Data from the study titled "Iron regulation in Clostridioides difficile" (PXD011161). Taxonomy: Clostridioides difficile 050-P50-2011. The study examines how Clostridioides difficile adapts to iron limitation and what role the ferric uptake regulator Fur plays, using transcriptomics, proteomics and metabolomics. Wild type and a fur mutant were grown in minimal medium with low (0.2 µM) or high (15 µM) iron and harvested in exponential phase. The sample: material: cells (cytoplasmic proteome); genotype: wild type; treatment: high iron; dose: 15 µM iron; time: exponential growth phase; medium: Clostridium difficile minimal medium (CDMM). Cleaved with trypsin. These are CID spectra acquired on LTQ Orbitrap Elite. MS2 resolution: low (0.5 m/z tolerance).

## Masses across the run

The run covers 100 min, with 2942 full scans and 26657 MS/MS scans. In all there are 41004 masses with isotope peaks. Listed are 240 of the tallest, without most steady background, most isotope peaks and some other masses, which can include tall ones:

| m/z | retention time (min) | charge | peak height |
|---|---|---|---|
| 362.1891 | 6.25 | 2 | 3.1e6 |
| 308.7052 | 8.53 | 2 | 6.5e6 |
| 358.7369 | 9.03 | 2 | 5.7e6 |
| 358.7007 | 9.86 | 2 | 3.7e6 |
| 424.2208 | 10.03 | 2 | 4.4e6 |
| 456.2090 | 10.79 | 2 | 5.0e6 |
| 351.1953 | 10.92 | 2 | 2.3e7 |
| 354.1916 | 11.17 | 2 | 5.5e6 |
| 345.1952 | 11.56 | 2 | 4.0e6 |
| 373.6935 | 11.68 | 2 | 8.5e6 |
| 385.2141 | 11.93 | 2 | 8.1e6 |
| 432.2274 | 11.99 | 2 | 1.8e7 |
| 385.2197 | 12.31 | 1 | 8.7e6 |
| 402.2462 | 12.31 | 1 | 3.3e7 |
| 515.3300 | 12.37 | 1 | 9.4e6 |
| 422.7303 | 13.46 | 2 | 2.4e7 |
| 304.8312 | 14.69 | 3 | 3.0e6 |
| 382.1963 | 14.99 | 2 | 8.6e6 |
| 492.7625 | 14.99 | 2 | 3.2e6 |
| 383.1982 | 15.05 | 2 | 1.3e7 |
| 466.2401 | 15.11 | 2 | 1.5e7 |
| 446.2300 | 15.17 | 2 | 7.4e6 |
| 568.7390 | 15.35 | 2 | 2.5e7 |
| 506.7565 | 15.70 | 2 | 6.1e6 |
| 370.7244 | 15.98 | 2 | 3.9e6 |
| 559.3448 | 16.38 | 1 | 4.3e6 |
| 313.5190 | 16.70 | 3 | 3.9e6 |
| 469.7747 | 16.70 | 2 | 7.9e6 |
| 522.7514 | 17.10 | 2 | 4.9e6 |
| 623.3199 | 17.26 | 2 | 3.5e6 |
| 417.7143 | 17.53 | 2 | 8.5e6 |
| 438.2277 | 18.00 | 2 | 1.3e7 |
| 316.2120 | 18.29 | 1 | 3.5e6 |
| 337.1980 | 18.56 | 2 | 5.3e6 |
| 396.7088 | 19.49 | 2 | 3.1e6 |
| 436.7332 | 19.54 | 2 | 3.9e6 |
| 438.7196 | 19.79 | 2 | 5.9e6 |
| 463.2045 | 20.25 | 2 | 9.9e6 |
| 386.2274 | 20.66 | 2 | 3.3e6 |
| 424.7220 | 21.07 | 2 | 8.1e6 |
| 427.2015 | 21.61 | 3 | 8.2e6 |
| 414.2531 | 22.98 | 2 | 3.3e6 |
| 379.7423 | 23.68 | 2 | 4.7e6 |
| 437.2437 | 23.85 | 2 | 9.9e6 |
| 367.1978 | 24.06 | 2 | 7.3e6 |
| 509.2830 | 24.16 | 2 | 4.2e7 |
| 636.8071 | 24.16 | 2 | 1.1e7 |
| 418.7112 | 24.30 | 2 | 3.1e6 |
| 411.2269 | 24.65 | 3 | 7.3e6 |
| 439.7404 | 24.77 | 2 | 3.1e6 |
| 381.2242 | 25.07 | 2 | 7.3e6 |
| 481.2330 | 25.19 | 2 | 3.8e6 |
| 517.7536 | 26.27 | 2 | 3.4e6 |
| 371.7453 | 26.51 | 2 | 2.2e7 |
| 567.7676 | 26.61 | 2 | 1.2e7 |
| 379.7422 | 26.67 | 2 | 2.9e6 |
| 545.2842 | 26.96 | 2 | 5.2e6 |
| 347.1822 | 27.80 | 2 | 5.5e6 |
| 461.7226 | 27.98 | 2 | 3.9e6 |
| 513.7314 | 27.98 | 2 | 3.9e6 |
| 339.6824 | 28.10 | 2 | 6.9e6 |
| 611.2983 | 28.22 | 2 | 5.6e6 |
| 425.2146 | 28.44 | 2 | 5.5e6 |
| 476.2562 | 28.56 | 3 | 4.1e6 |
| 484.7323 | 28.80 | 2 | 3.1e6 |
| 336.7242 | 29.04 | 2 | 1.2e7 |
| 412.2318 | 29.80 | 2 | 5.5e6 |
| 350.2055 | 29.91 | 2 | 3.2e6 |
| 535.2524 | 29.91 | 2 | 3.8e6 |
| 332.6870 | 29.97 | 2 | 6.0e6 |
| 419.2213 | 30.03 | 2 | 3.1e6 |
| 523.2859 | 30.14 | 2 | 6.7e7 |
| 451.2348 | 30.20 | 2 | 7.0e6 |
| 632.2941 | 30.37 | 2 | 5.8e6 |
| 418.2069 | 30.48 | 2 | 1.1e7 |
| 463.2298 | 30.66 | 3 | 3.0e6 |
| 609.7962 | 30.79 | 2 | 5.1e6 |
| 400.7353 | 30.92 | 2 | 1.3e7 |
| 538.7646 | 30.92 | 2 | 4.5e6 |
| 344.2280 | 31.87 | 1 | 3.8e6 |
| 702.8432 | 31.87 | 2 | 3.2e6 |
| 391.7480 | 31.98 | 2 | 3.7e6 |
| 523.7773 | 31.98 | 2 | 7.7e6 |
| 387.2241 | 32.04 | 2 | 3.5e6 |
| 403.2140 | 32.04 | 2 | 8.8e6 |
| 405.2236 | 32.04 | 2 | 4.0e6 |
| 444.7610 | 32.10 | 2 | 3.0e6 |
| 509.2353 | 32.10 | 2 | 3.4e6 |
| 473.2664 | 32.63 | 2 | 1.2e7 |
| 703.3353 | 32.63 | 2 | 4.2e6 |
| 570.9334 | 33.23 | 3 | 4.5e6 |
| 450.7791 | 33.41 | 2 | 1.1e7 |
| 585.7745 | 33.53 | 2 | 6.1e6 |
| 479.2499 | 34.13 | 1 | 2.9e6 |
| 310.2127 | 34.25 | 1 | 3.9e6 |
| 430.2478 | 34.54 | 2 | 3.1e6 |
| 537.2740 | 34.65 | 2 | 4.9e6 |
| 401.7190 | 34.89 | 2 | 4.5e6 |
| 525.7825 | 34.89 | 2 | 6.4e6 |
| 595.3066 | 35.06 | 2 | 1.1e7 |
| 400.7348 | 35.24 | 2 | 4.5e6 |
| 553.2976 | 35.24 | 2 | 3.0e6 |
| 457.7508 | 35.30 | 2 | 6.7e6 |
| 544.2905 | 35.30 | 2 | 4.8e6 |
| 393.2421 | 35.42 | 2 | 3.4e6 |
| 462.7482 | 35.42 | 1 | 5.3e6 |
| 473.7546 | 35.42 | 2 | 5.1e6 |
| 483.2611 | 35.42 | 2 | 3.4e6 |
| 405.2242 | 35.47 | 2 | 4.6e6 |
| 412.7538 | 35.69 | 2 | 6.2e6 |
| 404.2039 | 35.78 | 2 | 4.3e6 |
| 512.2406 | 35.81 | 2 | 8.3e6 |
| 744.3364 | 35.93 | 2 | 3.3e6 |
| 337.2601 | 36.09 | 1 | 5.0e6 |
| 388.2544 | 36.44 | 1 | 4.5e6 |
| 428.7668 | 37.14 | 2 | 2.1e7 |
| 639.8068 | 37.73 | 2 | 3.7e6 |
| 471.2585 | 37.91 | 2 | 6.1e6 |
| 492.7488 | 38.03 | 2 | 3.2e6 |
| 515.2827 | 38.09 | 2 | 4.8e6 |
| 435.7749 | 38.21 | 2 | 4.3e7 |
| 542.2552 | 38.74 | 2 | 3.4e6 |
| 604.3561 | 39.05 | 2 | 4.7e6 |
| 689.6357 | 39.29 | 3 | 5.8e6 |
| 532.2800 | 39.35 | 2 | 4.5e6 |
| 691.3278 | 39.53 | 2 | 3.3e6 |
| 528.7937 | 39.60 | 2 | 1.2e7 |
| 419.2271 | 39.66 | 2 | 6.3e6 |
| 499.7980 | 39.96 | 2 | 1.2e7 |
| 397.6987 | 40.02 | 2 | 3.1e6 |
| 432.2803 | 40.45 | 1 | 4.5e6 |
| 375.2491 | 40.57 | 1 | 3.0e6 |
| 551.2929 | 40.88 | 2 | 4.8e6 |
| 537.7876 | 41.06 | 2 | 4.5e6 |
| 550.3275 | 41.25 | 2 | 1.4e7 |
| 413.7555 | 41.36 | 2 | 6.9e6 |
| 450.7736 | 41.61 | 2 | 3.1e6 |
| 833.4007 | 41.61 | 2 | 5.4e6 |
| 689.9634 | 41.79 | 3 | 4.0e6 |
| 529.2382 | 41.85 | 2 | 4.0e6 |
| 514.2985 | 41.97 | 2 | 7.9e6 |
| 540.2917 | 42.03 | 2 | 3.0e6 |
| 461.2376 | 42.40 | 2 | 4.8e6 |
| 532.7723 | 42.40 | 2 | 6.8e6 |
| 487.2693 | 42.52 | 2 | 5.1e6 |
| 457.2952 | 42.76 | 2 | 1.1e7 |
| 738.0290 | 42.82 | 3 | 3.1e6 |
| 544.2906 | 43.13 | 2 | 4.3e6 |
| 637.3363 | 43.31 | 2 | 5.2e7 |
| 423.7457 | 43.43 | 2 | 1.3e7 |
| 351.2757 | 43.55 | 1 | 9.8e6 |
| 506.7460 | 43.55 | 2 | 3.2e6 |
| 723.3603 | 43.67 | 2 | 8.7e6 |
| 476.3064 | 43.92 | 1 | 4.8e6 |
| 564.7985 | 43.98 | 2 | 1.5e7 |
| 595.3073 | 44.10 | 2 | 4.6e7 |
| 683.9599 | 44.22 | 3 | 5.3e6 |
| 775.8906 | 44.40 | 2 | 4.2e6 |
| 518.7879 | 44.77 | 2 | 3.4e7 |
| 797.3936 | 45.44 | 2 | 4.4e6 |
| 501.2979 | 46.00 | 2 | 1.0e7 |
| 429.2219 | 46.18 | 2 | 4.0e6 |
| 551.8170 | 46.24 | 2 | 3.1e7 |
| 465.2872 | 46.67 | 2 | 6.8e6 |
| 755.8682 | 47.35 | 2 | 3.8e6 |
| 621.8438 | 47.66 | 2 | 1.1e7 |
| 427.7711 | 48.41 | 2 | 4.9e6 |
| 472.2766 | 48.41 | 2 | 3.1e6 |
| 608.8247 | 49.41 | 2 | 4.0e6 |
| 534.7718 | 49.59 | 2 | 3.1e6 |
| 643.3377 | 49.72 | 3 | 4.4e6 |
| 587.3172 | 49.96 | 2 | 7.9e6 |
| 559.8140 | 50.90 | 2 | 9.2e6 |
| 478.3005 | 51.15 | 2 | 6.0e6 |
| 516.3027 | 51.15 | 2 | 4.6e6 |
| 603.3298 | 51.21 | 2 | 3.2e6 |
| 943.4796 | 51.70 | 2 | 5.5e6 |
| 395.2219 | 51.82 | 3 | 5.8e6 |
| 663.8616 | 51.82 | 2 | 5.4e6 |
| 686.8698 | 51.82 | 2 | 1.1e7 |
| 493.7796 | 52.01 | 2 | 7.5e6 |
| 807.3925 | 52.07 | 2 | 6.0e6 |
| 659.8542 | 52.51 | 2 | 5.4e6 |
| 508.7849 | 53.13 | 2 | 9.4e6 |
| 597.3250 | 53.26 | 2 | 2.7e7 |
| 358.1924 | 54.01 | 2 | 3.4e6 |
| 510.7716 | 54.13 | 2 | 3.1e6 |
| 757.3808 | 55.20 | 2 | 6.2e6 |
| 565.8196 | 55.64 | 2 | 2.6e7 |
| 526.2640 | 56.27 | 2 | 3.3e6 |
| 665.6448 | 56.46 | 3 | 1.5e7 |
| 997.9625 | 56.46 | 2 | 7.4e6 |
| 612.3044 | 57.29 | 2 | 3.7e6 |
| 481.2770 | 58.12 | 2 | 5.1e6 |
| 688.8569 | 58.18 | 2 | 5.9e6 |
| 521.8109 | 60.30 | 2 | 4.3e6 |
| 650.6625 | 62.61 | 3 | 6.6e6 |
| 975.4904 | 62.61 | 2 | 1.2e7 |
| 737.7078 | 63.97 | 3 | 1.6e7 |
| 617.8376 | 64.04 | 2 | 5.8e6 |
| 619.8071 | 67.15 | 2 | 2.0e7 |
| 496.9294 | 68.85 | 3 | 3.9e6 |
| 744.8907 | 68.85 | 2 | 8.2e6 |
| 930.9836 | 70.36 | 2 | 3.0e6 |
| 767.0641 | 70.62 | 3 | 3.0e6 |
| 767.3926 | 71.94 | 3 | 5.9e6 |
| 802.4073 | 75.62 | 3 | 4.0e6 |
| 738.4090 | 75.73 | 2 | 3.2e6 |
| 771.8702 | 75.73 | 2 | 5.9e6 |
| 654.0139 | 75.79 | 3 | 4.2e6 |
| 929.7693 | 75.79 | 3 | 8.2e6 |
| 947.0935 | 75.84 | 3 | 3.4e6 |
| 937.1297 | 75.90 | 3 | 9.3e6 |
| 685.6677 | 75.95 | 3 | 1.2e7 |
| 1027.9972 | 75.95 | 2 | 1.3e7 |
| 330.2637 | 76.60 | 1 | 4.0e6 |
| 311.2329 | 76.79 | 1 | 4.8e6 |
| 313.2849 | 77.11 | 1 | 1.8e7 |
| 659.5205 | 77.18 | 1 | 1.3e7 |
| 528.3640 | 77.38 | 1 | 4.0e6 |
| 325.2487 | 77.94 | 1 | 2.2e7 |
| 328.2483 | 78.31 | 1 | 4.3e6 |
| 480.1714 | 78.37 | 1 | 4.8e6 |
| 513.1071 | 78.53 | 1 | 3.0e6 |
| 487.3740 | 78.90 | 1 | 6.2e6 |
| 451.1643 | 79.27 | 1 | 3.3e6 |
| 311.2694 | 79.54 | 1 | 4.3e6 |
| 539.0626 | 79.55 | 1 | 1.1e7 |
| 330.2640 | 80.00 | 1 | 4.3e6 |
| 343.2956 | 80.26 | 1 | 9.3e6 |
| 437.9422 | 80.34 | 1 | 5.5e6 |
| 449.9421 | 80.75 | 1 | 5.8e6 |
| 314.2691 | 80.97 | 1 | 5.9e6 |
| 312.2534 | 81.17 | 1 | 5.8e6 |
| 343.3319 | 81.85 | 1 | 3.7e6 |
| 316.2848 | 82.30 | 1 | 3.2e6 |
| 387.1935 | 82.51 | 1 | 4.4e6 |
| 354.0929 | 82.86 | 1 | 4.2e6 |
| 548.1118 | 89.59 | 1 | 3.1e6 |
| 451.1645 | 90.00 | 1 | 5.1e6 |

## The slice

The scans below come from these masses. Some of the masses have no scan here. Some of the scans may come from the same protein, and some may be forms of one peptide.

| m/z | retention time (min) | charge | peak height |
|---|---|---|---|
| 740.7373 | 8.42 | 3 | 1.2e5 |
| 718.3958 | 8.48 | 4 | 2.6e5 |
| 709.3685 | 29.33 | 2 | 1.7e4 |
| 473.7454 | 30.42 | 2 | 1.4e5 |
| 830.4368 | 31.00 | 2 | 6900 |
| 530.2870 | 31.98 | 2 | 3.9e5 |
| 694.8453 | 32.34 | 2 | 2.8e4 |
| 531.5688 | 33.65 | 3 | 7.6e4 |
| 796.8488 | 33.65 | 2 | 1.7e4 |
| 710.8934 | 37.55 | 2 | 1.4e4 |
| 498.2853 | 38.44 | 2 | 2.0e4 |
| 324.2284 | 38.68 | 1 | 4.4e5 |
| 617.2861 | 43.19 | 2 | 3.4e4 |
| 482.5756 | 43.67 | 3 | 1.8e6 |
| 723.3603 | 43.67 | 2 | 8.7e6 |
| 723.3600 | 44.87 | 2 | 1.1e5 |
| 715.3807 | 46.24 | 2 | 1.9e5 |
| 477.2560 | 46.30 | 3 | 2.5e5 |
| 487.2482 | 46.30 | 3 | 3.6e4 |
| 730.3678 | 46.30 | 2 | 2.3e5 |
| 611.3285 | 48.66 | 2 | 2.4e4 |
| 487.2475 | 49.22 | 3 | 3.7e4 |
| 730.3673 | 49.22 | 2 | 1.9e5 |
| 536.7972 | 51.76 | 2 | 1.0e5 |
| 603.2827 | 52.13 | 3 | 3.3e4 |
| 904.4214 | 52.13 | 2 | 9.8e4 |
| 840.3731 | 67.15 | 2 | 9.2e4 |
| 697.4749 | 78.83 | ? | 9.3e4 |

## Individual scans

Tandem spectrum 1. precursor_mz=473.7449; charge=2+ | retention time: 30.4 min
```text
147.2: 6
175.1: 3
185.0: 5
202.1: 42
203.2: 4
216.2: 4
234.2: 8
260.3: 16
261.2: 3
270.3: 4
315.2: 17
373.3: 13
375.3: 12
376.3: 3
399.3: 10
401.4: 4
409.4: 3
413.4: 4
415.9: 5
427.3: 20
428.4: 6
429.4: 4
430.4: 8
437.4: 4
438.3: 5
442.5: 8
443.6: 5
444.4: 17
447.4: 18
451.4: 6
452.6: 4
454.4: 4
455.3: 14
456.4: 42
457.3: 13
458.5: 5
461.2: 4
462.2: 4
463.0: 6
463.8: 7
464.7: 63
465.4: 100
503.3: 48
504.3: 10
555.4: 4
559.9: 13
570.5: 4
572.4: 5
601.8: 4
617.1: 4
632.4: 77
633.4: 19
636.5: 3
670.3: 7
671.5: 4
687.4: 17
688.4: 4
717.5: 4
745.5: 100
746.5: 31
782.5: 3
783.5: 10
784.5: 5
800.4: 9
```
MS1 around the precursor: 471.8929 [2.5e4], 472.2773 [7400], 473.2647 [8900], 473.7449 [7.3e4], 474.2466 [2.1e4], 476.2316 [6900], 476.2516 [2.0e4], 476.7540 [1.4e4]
Call: SNLEQDLK [0.99]
Peaks accounted for: y1 (147.2), y2 (260.3), y3 (375.3), y4 (503.3), y5 (632.4), y6 (745.5), y6(2+) (373.3), y7(2+) (430.4), b2 (202.1), b3 (315.2), b5 (572.4), b6 (687.4), b7 (800.4), b2-17 (185.0), b4-17 (427.3), b6-17 (670.3), precursor-18(2+) (464.7), y3 13C (376.3), b4-17 13C (428.4), y4 13C (504.3), y5 13C (633.4), b6-17 13C (671.5), b6 13C (688.4), y6 13C (746.5)

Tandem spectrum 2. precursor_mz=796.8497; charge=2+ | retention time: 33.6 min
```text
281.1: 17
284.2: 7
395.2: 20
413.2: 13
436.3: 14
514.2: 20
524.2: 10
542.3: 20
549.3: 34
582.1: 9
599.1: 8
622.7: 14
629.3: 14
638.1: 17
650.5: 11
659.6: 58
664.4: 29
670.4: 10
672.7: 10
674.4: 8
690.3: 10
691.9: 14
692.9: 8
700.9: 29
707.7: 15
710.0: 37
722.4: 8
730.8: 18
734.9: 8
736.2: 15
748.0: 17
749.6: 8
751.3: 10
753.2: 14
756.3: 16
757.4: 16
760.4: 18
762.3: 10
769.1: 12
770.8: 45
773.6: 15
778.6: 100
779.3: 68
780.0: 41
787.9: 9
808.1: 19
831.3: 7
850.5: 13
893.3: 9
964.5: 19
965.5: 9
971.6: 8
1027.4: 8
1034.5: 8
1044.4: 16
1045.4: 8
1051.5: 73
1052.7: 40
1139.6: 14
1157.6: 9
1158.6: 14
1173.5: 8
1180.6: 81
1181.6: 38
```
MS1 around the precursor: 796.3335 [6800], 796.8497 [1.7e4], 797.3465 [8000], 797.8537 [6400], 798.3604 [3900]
Call: SSTHESNWDLSSSR [0.99]
Peaks accounted for: y4 (436.3), y5 (549.3), y6 (664.4), y7 (850.5), y8 (964.5), y9 (1051.5), y10 (1180.6), y11(2+) (659.6), b4 (413.2), b5 (542.3), b6 (629.3), b9 (1044.4), b10 (1157.6), y9-17 (1034.5), b4-18 (395.2), b5-18 (524.2), b9-17 (1027.4), b10-18 (1139.6), y12(2+) or b13(2+) (710.0), precursor-18(2+) (787.9), y8 13C (965.5), b9 13C (1045.4), y9 13C (1052.7), y10 13C (1181.6)

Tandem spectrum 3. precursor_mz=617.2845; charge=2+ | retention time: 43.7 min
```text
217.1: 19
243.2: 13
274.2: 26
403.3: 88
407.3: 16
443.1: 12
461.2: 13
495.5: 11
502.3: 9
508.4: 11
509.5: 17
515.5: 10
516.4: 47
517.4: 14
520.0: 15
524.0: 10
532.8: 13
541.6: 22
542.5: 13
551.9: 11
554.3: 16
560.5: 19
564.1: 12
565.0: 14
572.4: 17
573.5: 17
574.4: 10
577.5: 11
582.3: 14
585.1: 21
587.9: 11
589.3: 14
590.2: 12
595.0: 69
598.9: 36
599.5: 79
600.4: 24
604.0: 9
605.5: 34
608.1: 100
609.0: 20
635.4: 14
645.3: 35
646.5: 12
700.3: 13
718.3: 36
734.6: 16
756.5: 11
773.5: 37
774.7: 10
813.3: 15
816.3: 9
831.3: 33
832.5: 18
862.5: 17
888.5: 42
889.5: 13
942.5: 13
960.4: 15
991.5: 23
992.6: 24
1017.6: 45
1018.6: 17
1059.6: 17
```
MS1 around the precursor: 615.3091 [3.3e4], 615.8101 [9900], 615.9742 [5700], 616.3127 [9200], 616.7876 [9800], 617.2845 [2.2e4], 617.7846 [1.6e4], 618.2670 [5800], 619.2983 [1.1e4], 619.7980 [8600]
Call: TDEDQEIEVR [0.99]
Peaks accounted for: y2 (274.2), y3 (403.3), y4 (516.4), y5 (645.3), y6 (773.5), y7 (888.5), y8 (1017.6), y8(2+) (509.5), b2 (217.1), b4 (461.2), b5 (589.3), b6 (718.3), b7 (831.3), b8 (960.4), b9 (1059.6), b4-18 (443.1), b6-18 (700.3), b7-18 (813.3), b8-18 (942.5), precursor-18(2+) (608.1), y4 13C (517.4), y5 13C (646.5), b7 13C (832.5), y7 13C (889.5), y8 13C (1018.6)

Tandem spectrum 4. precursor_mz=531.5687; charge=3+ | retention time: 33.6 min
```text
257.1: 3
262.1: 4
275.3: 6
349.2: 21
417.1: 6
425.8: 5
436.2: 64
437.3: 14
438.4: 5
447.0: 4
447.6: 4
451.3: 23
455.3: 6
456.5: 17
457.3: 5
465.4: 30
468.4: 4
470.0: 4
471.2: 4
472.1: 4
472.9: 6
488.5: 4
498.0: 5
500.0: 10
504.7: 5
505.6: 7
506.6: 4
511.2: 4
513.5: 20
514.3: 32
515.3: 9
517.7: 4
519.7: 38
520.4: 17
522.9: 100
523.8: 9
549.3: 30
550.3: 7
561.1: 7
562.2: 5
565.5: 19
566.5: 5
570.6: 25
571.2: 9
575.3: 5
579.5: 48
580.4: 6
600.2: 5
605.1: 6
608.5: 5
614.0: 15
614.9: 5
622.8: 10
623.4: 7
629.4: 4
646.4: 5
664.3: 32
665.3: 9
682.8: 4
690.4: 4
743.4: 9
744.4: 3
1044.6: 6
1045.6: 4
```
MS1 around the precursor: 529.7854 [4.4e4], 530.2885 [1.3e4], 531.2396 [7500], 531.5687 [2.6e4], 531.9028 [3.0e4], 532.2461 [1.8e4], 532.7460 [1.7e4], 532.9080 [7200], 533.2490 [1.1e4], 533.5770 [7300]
The same neutral mass as scan 2, in a different charge state and at about the same time. Recurring here: scan 2's b6, y4, y5 and y6.
Call: SSTHESNWDLSSSR [0.99]
Peaks accounted for: y2 (262.1), y3 (349.2), y4 (436.2), y5 (549.3), y6 (664.3), y7(2+) (425.8), b6 (629.4), b7 (743.4), b8(2+) (465.4), b9(2+) (522.9), b10(2+) (579.5), b11(2+) (622.8), y6-18 (646.4), b8-18(2+) (456.5), b11-18(2+) (614.0), b10-18(2+) or b10-17(2+) (570.6), y4 13C (437.3), y5 13C (550.3), y6 13C (665.3), b7 13C (744.4)

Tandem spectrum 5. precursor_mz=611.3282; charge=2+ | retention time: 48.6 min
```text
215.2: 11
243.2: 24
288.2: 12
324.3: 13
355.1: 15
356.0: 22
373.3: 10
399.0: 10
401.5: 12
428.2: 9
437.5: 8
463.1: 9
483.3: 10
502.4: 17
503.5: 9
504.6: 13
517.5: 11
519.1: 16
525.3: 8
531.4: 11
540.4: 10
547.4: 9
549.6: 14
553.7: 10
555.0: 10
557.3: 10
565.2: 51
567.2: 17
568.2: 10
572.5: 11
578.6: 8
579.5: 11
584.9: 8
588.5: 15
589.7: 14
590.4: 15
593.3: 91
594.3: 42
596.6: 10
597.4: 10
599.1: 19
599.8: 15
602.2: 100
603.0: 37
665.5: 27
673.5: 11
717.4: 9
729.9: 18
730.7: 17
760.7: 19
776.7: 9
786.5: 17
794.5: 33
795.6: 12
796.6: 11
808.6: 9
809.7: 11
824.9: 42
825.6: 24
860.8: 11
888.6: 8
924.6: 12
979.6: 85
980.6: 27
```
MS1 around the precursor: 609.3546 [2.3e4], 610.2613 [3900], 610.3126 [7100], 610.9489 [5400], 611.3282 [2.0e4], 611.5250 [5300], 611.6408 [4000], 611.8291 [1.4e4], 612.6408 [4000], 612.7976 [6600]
Call: IEGQEYTILR [0.99]
Peaks accounted for: y2 (288.2), y3 (401.5), y4 (502.4), y5 (665.5), y6 (794.5), y8 (979.6), y9(2+) (555.0), b2 (243.2), b4 (428.2), b5 (557.3), a2 (215.2), precursor-18(2+) (602.2), y6 13C (795.6), y8 13C (980.6)

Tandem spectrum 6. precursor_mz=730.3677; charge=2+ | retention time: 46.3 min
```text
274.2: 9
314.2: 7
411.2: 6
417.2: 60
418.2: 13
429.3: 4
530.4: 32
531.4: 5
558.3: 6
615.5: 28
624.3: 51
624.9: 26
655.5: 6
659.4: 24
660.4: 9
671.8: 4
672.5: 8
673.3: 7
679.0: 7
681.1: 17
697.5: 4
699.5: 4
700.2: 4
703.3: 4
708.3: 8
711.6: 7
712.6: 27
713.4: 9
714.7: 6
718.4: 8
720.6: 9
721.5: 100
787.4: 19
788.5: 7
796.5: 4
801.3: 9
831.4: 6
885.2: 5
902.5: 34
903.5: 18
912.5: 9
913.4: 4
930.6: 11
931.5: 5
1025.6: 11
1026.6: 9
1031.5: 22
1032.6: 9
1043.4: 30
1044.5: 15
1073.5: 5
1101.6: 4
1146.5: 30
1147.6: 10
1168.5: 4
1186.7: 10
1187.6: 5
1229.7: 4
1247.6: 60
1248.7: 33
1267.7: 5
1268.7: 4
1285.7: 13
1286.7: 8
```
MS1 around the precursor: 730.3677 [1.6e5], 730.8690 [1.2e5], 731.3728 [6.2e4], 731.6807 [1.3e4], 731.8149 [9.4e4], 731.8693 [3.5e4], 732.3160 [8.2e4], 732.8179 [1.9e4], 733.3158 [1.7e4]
Against scan 3, this peptide measures about 226.17 Da heavier. Recurring here: scan 3's y2. Shifted by that mass: scan 3's b8 to 1186.7 (b10 here), b9 to 1285.7 (b11 here).
Call: VLTDEDQEIE[+14.0157]VR [0.90]
Peaks accounted for: y2 (274.2), y3 (417.2), y4 (530.4), y5 (659.4), y6 (787.4), y7 (902.5), y8 (1031.5), y9 (1146.5), y10 (1247.6), y10(2+) (624.3), y11(2+) (681.1), b3 (314.2), b4 (429.3), b5 (558.3), b6 (673.3), b7 (801.3), b8 (930.6), b9 (1043.4), b10 (1186.7), b11 (1285.7), y10-18 (1229.7), y10-18(2+) (615.5), b4-18 (411.2), b10-18 (1168.5), b11-18 (1267.7), precursor-18(2+) (721.5), y3 13C (418.2), y4 13C (531.4), y5 13C (660.4), y6 13C (788.5), y7 13C (903.5), b8 13C (931.5), y8 13C (1032.6), b9 13C (1044.5), y9 13C (1147.6), b10 13C (1187.6), y10 13C (1248.7), b11 13C (1286.7)

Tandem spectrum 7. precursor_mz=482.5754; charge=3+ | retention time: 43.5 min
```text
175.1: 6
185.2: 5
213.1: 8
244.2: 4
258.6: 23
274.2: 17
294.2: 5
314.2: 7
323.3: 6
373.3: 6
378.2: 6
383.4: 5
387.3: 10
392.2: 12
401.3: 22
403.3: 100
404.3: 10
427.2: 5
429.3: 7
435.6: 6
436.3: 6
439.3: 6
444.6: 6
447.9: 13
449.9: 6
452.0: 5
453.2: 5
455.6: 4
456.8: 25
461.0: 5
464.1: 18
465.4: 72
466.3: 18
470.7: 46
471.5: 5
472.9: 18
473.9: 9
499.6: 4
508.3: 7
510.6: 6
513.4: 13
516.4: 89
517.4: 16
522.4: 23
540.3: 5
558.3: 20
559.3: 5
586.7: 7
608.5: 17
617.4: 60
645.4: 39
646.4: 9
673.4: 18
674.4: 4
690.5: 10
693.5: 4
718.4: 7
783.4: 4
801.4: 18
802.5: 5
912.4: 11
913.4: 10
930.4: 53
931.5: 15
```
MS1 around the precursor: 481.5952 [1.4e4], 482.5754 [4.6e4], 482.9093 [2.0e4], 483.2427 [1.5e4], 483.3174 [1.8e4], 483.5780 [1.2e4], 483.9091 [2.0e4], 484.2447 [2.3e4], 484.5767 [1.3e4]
Against scan 6, the neutral mass is about 14.02 Da lighter. Shared peaks include scan 6's b3, b4, b5, b6, b7, b8 and y2. Moved by the same mass, divided by the ion's charge: that scan's y3 to 403.3, y4 to 516.4, y5 to 645.4, y10(2+) to 617.4.
Call: VLTDEDQEIEVR [0.99]
Peaks accounted for: y1 (175.1), y2 (274.2), y3 (403.3), y4 (516.4), y4(2+) (258.6), y5 (645.4), y5(2+) (323.3), y6(2+) (387.3), y7(2+) (444.6), y10(2+) (617.4), b2 (213.1), b3 (314.2), b4 (429.3), b5 (558.3), b6 (673.4), b7 (801.4), b7(2+) (401.3), b8 (930.4), b8(2+) (465.4), b9(2+) (522.4), y10-18(2+) (608.5), b5-18 (540.3), b7-18(2+) (392.2), b8-18 (912.4), b8-18(2+) (456.8), b9-18(2+) (513.4), a2 (185.2), y3 13C (404.3), y4 13C (517.4), b5 13C (559.3), y5 13C (646.4), b6 13C (674.4), b7 13C (802.5), b8 13C (931.5)

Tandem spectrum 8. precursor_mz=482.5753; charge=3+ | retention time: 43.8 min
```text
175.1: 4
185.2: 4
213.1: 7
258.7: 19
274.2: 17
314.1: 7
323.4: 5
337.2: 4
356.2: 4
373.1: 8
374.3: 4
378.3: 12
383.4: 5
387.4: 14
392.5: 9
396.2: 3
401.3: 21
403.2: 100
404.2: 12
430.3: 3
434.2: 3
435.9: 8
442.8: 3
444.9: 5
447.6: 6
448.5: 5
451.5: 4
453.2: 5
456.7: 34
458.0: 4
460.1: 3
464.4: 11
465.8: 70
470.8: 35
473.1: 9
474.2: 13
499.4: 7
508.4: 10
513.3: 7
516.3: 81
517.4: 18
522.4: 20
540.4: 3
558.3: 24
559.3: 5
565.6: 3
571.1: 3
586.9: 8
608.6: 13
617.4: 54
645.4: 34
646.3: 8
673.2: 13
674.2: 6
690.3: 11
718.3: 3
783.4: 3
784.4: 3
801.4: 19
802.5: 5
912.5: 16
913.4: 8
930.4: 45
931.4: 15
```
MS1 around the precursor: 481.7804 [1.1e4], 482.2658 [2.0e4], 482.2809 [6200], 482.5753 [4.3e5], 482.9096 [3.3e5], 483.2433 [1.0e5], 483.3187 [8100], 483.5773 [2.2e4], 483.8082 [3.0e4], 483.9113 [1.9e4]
The same precursor as scan 7 and at about the same time. Shared peaks include scan 7's y2, y3, y4, y4(2+), y5, y6(2+), y7(2+) and y10(2+).
Call: VLTDEDQEIEVR [0.99]
Peaks accounted for: y1 (175.1), y2 (274.2), y3 (403.2), y4 (516.3), y4(2+) (258.7), y5 (645.4), y6(2+) (387.4), y7(2+) (444.9), y10(2+) (617.4), b2 (213.1), b3 (314.1), b5 (558.3), b6 (673.2), b6(2+) (337.2), b7 (801.4), b7(2+) (401.3), b8 (930.4), b8(2+) (465.8), b9(2+) (522.4), b10(2+) (586.9), y6-18(2+) (378.3), b5-18 (540.4), b7-18 (783.4), b8-18(2+) (456.7), a2 (185.2), y3 13C (404.2), y4 13C (517.4), b5 13C (559.3), y5 13C (646.3), b6 13C (674.2), b7 13C (802.5), b8 13C (931.4)

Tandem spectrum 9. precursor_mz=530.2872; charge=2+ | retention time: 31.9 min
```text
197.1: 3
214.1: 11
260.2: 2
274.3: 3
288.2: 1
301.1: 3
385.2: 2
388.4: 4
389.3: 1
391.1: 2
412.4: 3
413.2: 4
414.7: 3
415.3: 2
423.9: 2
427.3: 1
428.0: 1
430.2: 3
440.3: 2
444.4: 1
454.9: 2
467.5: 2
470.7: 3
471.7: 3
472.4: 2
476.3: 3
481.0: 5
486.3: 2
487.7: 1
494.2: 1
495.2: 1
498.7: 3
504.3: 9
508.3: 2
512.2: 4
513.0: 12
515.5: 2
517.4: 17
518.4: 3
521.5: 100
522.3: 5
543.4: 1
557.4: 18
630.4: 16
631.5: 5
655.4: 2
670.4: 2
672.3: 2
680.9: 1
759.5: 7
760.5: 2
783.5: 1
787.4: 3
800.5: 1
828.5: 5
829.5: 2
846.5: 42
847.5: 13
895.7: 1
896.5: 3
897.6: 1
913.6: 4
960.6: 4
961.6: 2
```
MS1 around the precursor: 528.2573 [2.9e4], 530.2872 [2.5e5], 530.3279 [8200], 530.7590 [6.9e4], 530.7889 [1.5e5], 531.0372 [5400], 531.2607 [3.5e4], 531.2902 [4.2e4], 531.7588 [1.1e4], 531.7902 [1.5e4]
Call: VNSEIEQIK [0.99]
Peaks accounted for: y3 (388.4), y4 (517.4), y5 (630.4), y6 (759.5), y7 (846.5), y8 (960.6), b2 (214.1), b3 (301.1), b4 (430.2), b8 (913.6), y7-18 (828.5), b2-17 (197.1), b4-18 (412.4), b4-17 (413.2), b8-17 (896.5), precursor-18(2+) (521.5), y3 13C (389.3), y4 13C (518.4), y5 13C (631.5), y6 13C (760.5), y7 13C (847.5), b8-17 13C (897.6), y8 13C (961.6)

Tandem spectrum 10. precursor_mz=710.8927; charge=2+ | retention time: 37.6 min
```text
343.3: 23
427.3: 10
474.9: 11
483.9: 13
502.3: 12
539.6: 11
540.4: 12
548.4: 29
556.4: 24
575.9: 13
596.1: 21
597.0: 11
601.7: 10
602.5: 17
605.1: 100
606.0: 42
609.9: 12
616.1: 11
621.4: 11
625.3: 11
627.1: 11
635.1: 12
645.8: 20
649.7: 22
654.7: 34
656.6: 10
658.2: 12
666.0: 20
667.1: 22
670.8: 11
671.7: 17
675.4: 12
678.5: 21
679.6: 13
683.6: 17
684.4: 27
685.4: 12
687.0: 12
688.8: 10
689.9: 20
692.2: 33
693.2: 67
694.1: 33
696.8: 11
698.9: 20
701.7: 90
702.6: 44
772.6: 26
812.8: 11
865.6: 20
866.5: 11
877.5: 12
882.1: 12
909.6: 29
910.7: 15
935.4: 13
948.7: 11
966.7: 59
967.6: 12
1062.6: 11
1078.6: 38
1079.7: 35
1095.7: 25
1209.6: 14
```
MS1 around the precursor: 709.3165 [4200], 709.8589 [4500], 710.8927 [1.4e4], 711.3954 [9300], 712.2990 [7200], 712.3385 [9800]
Call: IVIEGHTDNVPVK [0.99]
Peaks accounted for: y3 (343.3), y5 (556.4), y7 (772.6), y8 (909.6), y9 (966.7), y9(2+) (483.9), y10 (1095.7), y10(2+) (548.4), y11(2+) (605.1), y12(2+) (654.7), b8 (865.6), b10 (1078.6), a4 (427.3), precursor-18(2+) (701.7), b8 13C (866.5), y8 13C (910.7), y9 13C (967.6)

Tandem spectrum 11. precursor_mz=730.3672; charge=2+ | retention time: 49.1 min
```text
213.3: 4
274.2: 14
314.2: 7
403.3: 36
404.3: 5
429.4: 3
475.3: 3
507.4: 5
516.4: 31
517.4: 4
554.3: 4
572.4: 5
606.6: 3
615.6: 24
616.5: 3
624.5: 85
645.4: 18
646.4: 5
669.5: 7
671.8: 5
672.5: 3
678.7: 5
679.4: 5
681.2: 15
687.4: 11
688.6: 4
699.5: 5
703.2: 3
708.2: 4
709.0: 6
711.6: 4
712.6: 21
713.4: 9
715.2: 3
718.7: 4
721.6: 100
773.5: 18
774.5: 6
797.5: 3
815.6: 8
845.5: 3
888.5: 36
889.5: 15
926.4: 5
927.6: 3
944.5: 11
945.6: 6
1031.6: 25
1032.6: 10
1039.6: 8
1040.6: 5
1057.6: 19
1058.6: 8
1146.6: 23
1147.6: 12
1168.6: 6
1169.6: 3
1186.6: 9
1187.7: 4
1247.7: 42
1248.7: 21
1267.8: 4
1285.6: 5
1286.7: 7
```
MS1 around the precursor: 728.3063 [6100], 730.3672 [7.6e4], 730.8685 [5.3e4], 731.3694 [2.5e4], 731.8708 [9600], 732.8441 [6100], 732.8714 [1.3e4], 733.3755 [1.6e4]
The same precursor as scan 6, but 3 min later. A modification may sit on another residue here, which would move the fragments between the two sites. Shared peaks include scan 6's b10, b11, y2, y8, y9, y10, y10(2+) and y11(2+).
Call: VLTDE[+14.0157]DQEIEVR [0.90]
Peaks accounted for: y2 (274.2), y3 (403.3), y4 (516.4), y5 (645.4), y6 (773.5), y7 (888.5), y8 (1031.6), y9 (1146.6), y10 (1247.7), y10(2+) (624.5), y11(2+) (681.2), b2 (213.3), b3 (314.2), b4 (429.4), b5 (572.4), b6 (687.4), b7 (815.6), b8 (944.5), b9 (1057.6), b10 (1186.6), b11 (1285.6), y10-18(2+) (615.6), b5-18 (554.3), b7-18 (797.5), b8-18 (926.4), b9-18 (1039.6), b10-18 (1168.6), b11-18 (1267.8), precursor-18(2+) (721.6), y3 13C (404.3), y4 13C (517.4), y5 13C (646.4), b6 13C (688.6), y6 13C (774.5), y7 13C (889.5), b8-18 13C (927.6), b8 13C (945.6), y8 13C (1032.6), b9 13C (1058.6), y9 13C (1147.6), b10 13C (1187.7), y10 13C (1248.7)

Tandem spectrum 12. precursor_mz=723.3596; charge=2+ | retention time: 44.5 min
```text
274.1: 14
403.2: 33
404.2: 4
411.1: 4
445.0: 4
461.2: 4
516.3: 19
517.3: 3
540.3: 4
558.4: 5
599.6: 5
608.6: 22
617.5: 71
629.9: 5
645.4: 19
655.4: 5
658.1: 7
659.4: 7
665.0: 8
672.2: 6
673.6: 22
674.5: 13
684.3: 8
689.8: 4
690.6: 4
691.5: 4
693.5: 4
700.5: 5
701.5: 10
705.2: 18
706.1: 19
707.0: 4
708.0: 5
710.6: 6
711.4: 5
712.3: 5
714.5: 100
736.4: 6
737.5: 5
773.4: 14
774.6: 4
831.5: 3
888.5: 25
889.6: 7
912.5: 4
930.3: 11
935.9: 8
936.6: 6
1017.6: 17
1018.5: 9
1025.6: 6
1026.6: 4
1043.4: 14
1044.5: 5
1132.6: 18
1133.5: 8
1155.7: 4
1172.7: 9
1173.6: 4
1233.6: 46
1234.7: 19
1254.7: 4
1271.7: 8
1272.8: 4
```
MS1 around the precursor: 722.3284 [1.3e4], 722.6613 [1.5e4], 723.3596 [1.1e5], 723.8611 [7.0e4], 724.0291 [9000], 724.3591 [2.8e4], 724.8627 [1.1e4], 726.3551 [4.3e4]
Same neutral mass as scan 7, in a different charge state. Recurring here: scan 7's b8, y2, y3, y4, y5 and y10(2+).
Call: VLTDEDQEIEVR [0.99]
Peaks accounted for: y2 (274.1), y3 (403.2), y4 (516.3), y5 (645.4), y6 (773.4), y7 (888.5), y8 (1017.6), y9 (1132.6), y10 (1233.6), y10(2+) (617.5), b8 (930.3), b9 (1043.4), b10 (1172.7), b11 (1271.7), b5-18 (540.3), b6-18 (655.4), b8-18 (912.5), b9-18 (1025.6), precursor-18(2+) (714.5), y3 13C (404.2), y4 13C (517.3), y6 13C (774.6), y7 13C (889.6), y8 13C (1018.5), b9 13C (1044.5), y9 13C (1133.5), b10 13C (1173.6), y10 13C (1234.7), b11 13C (1272.8)

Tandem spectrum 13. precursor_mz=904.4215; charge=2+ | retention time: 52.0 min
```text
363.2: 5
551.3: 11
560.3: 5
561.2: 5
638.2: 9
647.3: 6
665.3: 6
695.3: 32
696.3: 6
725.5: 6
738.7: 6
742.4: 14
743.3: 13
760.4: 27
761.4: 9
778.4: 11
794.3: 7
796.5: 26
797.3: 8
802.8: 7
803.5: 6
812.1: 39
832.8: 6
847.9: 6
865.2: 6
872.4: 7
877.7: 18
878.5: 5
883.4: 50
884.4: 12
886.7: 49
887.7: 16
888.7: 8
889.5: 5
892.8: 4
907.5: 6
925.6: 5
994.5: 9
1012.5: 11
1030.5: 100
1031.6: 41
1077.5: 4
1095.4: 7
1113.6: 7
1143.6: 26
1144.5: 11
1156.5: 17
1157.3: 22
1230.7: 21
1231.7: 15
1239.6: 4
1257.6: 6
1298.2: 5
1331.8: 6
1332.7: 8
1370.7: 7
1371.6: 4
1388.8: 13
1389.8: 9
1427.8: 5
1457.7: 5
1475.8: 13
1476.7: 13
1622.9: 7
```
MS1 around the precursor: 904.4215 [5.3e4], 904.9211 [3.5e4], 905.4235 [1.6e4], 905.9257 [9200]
Call: GQFSGTSIFSTGSSTSEK [0.99]
Peaks accounted for: y3 (363.2), y5 (551.3), y6 (638.2), y7 (695.3), y8 (796.5), y9 (883.4), y10 (1030.5), y11 (1143.6), y12 (1230.7), y13 (1331.8), y14 (1388.8), y15 (1475.8), y16 (1622.9), y16(2+) (812.1), b7 (665.3), b8 (778.4), b9 (925.6), b10 (1012.5), b11 (1113.6), b13 (1257.6), y14-18 (1370.7), y15-18 (1457.7), b6-18 (560.3), b6-17 (561.2), b7-18 (647.3), b8-18 (760.4), b9-18 (907.5), b10-18 (994.5), b11-18 (1095.4), b13-18 (1239.6), b15-18 (1427.8), y7 13C (696.3), y9 13C (884.4), y10 13C (1031.6), y11 13C (1144.5), y12 13C (1231.7), y14 13C (1389.8), y15 13C (1476.7)

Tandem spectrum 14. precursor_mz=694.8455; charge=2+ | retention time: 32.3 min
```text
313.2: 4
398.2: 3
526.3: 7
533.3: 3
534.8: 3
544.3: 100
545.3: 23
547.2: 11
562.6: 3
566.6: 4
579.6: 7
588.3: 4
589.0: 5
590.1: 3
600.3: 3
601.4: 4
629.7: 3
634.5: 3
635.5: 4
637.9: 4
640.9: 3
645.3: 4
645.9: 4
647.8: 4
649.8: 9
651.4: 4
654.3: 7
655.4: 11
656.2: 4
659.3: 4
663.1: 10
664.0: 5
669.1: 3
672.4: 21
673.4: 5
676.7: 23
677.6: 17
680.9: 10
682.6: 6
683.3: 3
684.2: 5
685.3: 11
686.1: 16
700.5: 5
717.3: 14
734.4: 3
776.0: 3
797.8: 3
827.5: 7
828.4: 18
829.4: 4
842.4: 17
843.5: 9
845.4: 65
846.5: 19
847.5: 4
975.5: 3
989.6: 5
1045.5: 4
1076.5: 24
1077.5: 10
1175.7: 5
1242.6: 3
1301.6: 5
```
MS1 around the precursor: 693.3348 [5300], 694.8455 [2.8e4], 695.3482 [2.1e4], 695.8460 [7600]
Call: VNVSM[+15.9949]GLQPGQDK [0.99]
Peaks accounted for: y5 (544.3), y6 (672.4), y8 (842.4), y9 (989.6), y10 (1076.5), y11 (1175.7), y11(2+) (588.3), y12(2+) (645.3), b3 (313.2), b5 (547.2), b7 (717.3), b8 (845.4), b12 (1242.6), y5-18 (526.3), y6-18 (654.3), y6-17 (655.4), b8-18 (827.5), b8-17 (828.4), precursor-18(2+) (686.1), y5 13C (545.3), y6-17 13C (656.2), y6 13C (673.4), b8-17 13C (829.4), y8 13C (843.5), b8 13C (846.5), y10 13C (1077.5)

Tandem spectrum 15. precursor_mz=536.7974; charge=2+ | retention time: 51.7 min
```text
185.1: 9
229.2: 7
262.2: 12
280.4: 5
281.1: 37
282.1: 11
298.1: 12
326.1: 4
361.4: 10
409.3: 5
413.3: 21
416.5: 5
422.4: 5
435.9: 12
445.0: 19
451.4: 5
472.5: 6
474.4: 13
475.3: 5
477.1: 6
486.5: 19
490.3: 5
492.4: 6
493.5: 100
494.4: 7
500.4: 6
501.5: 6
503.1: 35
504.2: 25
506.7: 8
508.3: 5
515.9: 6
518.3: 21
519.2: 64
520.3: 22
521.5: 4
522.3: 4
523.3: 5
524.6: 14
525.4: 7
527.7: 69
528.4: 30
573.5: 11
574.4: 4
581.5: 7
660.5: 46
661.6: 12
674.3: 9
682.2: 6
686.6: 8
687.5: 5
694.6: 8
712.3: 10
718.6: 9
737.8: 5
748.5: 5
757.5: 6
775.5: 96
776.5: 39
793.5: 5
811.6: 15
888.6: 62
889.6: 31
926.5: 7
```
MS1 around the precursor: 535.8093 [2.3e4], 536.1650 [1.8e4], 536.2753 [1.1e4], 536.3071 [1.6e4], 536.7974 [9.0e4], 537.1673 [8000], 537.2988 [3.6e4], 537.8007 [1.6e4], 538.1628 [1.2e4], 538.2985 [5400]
Call: SPIDSVLVDK [0.99]
Peaks accounted for: y2 (262.2), y3 (361.4), y4 (474.4), y5 (573.5), y6 (660.5), y7 (775.5), y8 (888.6), y8(2+) (445.0), y9(2+) (493.5), b2 (185.1), b4 (413.3), b5 (500.4), b8 (811.6), b9 (926.5), y7-18 (757.5), y8-18(2+) (435.9), b3-18 (280.4), b6-18 (581.5), b8-18 (793.5), precursor-18(2+) (527.7), y4 13C (475.3), y5 13C (574.4), y6 13C (661.6), y7 13C (776.5), y8 13C (889.6)

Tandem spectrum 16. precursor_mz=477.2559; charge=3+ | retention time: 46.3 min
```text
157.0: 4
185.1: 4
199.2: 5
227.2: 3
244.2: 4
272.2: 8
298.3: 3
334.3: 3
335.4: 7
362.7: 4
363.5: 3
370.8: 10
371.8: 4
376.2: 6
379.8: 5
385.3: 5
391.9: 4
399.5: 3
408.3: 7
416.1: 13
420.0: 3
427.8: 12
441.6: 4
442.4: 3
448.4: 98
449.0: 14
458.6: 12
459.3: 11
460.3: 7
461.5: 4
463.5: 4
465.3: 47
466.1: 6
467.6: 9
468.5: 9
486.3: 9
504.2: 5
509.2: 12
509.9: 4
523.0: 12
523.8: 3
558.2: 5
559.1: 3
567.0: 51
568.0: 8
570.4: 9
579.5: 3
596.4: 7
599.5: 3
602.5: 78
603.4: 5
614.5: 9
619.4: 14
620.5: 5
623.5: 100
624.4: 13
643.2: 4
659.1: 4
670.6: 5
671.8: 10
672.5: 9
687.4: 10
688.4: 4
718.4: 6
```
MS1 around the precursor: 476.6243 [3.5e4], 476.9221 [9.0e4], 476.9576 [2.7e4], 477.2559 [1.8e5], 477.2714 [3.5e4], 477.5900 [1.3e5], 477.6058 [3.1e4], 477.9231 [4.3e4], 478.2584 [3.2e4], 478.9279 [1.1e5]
Compared with scan 15, the neutral mass is about 357.17 Da heavier. Shared peaks include scan 15's b2. Moved by the same mass, divided by the ion's charge: scan 15's y2 to 619.4 (y5 here), y3 to 718.4 (y6 here), y8(2+) to 623.5 (y11(2+) here), y9(2+) to 671.8 (y12(2+) here).
Call: SPIDSVLVDKNDK [0.99]
Peaks accounted for: y3 (376.2), y4 (504.2), y5 (619.4), y6 (718.4), y9(2+) (509.2), y10(2+) (567.0), y11(2+) (623.5), y12(2+) (671.8), y12(3+) (448.4), b2 (185.1), b3 (298.3), y4-18 (486.3), y11-18(2+) (614.5), y7(2+) or y11(3+) (416.1), y5 13C (620.5)

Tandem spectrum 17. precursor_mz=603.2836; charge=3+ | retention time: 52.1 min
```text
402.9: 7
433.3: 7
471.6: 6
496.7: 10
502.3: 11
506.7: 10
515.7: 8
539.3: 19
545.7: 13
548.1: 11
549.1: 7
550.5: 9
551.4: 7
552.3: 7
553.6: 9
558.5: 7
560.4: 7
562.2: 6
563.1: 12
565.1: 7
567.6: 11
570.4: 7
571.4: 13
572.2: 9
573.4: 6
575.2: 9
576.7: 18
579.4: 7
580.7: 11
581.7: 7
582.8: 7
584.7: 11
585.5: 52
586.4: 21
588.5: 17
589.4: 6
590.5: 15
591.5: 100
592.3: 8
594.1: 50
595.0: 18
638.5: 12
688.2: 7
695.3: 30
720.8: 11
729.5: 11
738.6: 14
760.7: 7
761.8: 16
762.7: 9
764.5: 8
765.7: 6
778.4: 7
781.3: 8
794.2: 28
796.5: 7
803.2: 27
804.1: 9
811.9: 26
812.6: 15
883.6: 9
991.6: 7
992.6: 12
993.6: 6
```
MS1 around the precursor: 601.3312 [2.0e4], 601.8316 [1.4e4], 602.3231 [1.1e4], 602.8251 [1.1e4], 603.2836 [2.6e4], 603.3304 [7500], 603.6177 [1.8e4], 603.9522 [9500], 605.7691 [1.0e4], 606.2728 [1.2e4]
Same neutral mass as scan 13, in a different charge state and at about the same time. Recurring here: scan 13's y6, y7, y8 and y16(2+).
Call: GQFSGTSIFSTGSSTSEK [0.99]
Peaks accounted for: y6 (638.5), y7 (695.3), y8 (796.5), y10(2+) (515.7), y15(2+) (738.6), y16(2+) (811.9), b12(2+) (585.5), b10(2+) or y10-18(2+) (506.7)

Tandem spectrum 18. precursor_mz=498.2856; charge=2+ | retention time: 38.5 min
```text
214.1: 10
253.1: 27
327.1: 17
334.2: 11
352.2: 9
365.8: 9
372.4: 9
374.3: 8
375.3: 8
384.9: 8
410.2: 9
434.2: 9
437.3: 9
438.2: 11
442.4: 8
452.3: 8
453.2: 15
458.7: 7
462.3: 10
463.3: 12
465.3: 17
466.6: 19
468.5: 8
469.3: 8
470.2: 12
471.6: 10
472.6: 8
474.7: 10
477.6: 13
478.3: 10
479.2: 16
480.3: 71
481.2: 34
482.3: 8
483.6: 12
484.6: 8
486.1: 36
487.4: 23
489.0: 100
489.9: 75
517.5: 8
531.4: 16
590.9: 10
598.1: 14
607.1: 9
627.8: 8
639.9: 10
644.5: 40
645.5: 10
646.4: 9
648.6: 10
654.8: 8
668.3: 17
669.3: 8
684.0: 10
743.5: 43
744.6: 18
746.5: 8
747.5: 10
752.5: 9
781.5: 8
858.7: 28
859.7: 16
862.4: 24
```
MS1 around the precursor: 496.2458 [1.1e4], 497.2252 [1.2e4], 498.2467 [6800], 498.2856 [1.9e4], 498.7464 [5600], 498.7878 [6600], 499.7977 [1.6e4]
Call: HDVLTAIAR [0.65]
Peaks accounted for: y5 (531.4), y6 (644.5), y7 (743.5), y7(2+) (372.4), y8 (858.7), b2 (253.1), b3 (352.2), b4 (465.3), b3-18 (334.2), precursor-18(2+) (489.0), y6 13C (645.5), y7 13C (744.6), y8 13C (859.7)

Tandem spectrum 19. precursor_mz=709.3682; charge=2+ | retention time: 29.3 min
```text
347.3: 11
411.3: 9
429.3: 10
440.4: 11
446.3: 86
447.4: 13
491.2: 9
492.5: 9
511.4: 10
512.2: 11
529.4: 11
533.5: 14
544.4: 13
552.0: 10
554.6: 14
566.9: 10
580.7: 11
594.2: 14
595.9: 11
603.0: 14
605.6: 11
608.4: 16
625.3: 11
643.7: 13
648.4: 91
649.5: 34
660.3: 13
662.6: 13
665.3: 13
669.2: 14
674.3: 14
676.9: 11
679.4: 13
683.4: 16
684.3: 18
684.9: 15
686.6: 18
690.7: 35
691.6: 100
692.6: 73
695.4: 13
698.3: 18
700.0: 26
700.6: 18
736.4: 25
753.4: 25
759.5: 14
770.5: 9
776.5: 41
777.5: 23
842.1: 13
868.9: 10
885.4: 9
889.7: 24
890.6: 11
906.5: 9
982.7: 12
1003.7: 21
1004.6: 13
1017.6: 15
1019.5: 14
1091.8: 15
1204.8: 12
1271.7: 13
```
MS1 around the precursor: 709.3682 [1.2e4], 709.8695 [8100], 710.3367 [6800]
Call: VNNSNLQN[+0.9840]SVTVK [0.99]
Peaks accounted for: y3 (347.3), y4 (446.3), y5 (533.5), y6 (648.4), y7 (776.5), y8 (889.7), y9 (1003.7), y11 (1204.8), y11(2+) (603.0), b5 (529.4), b7 (770.5), b8 (885.4), b12 (1271.7), b5-18 (511.4), b5-17 (512.2), b6-17 (625.3), b7-17 (753.4), precursor-18(2+) (700.6), y4 13C (447.4), y6 13C (649.5), y7 13C (777.5), y8 13C (890.6), y9 13C (1004.6)

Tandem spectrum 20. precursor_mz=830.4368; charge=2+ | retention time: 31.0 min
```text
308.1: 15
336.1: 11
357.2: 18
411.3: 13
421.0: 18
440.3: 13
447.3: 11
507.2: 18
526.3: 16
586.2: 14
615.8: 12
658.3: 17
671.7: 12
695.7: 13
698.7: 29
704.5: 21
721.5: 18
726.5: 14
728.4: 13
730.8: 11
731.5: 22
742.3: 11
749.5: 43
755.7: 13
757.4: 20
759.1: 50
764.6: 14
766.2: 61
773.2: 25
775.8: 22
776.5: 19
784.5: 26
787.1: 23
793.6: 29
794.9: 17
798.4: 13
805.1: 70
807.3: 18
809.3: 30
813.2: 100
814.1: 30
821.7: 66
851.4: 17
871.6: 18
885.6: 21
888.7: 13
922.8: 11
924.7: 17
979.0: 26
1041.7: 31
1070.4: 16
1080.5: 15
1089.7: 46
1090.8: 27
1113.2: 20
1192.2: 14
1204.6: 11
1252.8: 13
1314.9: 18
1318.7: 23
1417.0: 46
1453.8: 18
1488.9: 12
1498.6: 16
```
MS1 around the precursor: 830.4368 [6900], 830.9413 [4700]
Call: DKVNNSNLQNSVTVK [0.75]
Peaks accounted for: y8 (888.7), y10 (1089.7), y13 (1417.0), y14(2+) (773.2), b6 (658.3), b8 (885.6), y8-17 (871.6), b4-17 (440.3), precursor-18(2+) (821.7), y10 13C (1090.8)

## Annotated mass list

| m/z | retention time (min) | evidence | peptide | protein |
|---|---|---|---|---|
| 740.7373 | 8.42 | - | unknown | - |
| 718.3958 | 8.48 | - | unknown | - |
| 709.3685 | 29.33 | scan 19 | VNNSNLQN[+0.9840]SVTVK | OmpA family protein (A0A9P3TZI3) |
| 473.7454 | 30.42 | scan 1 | SNLEQDLK | OmpA family protein (A0A9P3TZI3) |
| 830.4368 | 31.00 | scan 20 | DKVNNSNLQNSVTVK (uncertain) | OmpA family protein (A0A9P3TZI3), if the peptide is right |
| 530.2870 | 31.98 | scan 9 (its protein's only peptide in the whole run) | VNSEIEQIK | CPBP family intramembrane metalloprotease (A0A9P3YT58) (rests on one peptide) |
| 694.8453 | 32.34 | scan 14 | VNVSM[+15.9949]GLQPGQDK | Iron-dependent hydrogenase (A0AAX3H253) |
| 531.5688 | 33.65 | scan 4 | SSTHESNWDLSSSR | OmpA family protein (A0A9P3TZI3) |
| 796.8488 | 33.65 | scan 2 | SSTHESNWDLSSSR | OmpA family protein (A0A9P3TZI3) |
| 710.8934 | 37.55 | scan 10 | IVIEGHTDNVPVK | OmpA family protein (A0A9P3TZI3) |
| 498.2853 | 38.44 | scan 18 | HDVLTAIAR (uncertain) | Iron-dependent hydrogenase (A0AAX3H253), if the peptide is right |
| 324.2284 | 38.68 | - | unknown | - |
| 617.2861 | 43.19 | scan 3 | TDEDQEIEVR | rpoB |
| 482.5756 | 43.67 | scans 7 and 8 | VLTDEDQEIEVR | rpoB |
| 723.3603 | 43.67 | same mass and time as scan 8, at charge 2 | VLTDEDQEIEVR | rpoB |
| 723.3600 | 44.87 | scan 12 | VLTDEDQEIEVR | rpoB |
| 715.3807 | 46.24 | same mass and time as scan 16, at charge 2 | SPIDSVLVDKNDK | OmpA family protein (A0A9P3TZI3) |
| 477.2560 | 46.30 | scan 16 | SPIDSVLVDKNDK | OmpA family protein (A0A9P3TZI3) |
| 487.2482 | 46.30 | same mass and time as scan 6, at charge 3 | VLTDEDQEIE[+14.0157]VR | rpoB |
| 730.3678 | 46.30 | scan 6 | VLTDEDQEIE[+14.0157]VR | rpoB |
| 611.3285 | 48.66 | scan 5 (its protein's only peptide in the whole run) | IEGQEYTILR | groES (rests on one peptide) |
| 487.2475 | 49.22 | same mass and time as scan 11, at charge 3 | VLTDE[+14.0157]DQEIEVR | rpoB |
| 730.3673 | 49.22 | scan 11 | VLTDE[+14.0157]DQEIEVR | rpoB |
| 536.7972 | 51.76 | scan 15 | SPIDSVLVDK | OmpA family protein (A0A9P3TZI3) |
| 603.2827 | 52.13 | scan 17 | GQFSGTSIFSTGSSTSEK | OmpA family protein (A0A9P3TZI3) |
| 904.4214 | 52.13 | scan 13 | GQFSGTSIFSTGSSTSEK | OmpA family protein (A0A9P3TZI3) |
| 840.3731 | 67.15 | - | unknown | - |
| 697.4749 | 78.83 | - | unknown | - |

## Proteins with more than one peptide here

- Scans 1, 2, 4, 10, 13, 15, 16, 17 and 19: 7 peptides of OmpA family protein (KRQ00_001469, A0A9P3TZI3). These scans cover residues 55-93, 96-108 and 153-179 of its 231 residues. Scan 20 may belong here too.
- Scans 3, 6, 7, 8, 11 and 12: 2 peptides of DNA-directed RNA polymerase subunit beta (rpoB, Q18CF1). These scans cover residues 1157-1168 of its 1238 residues.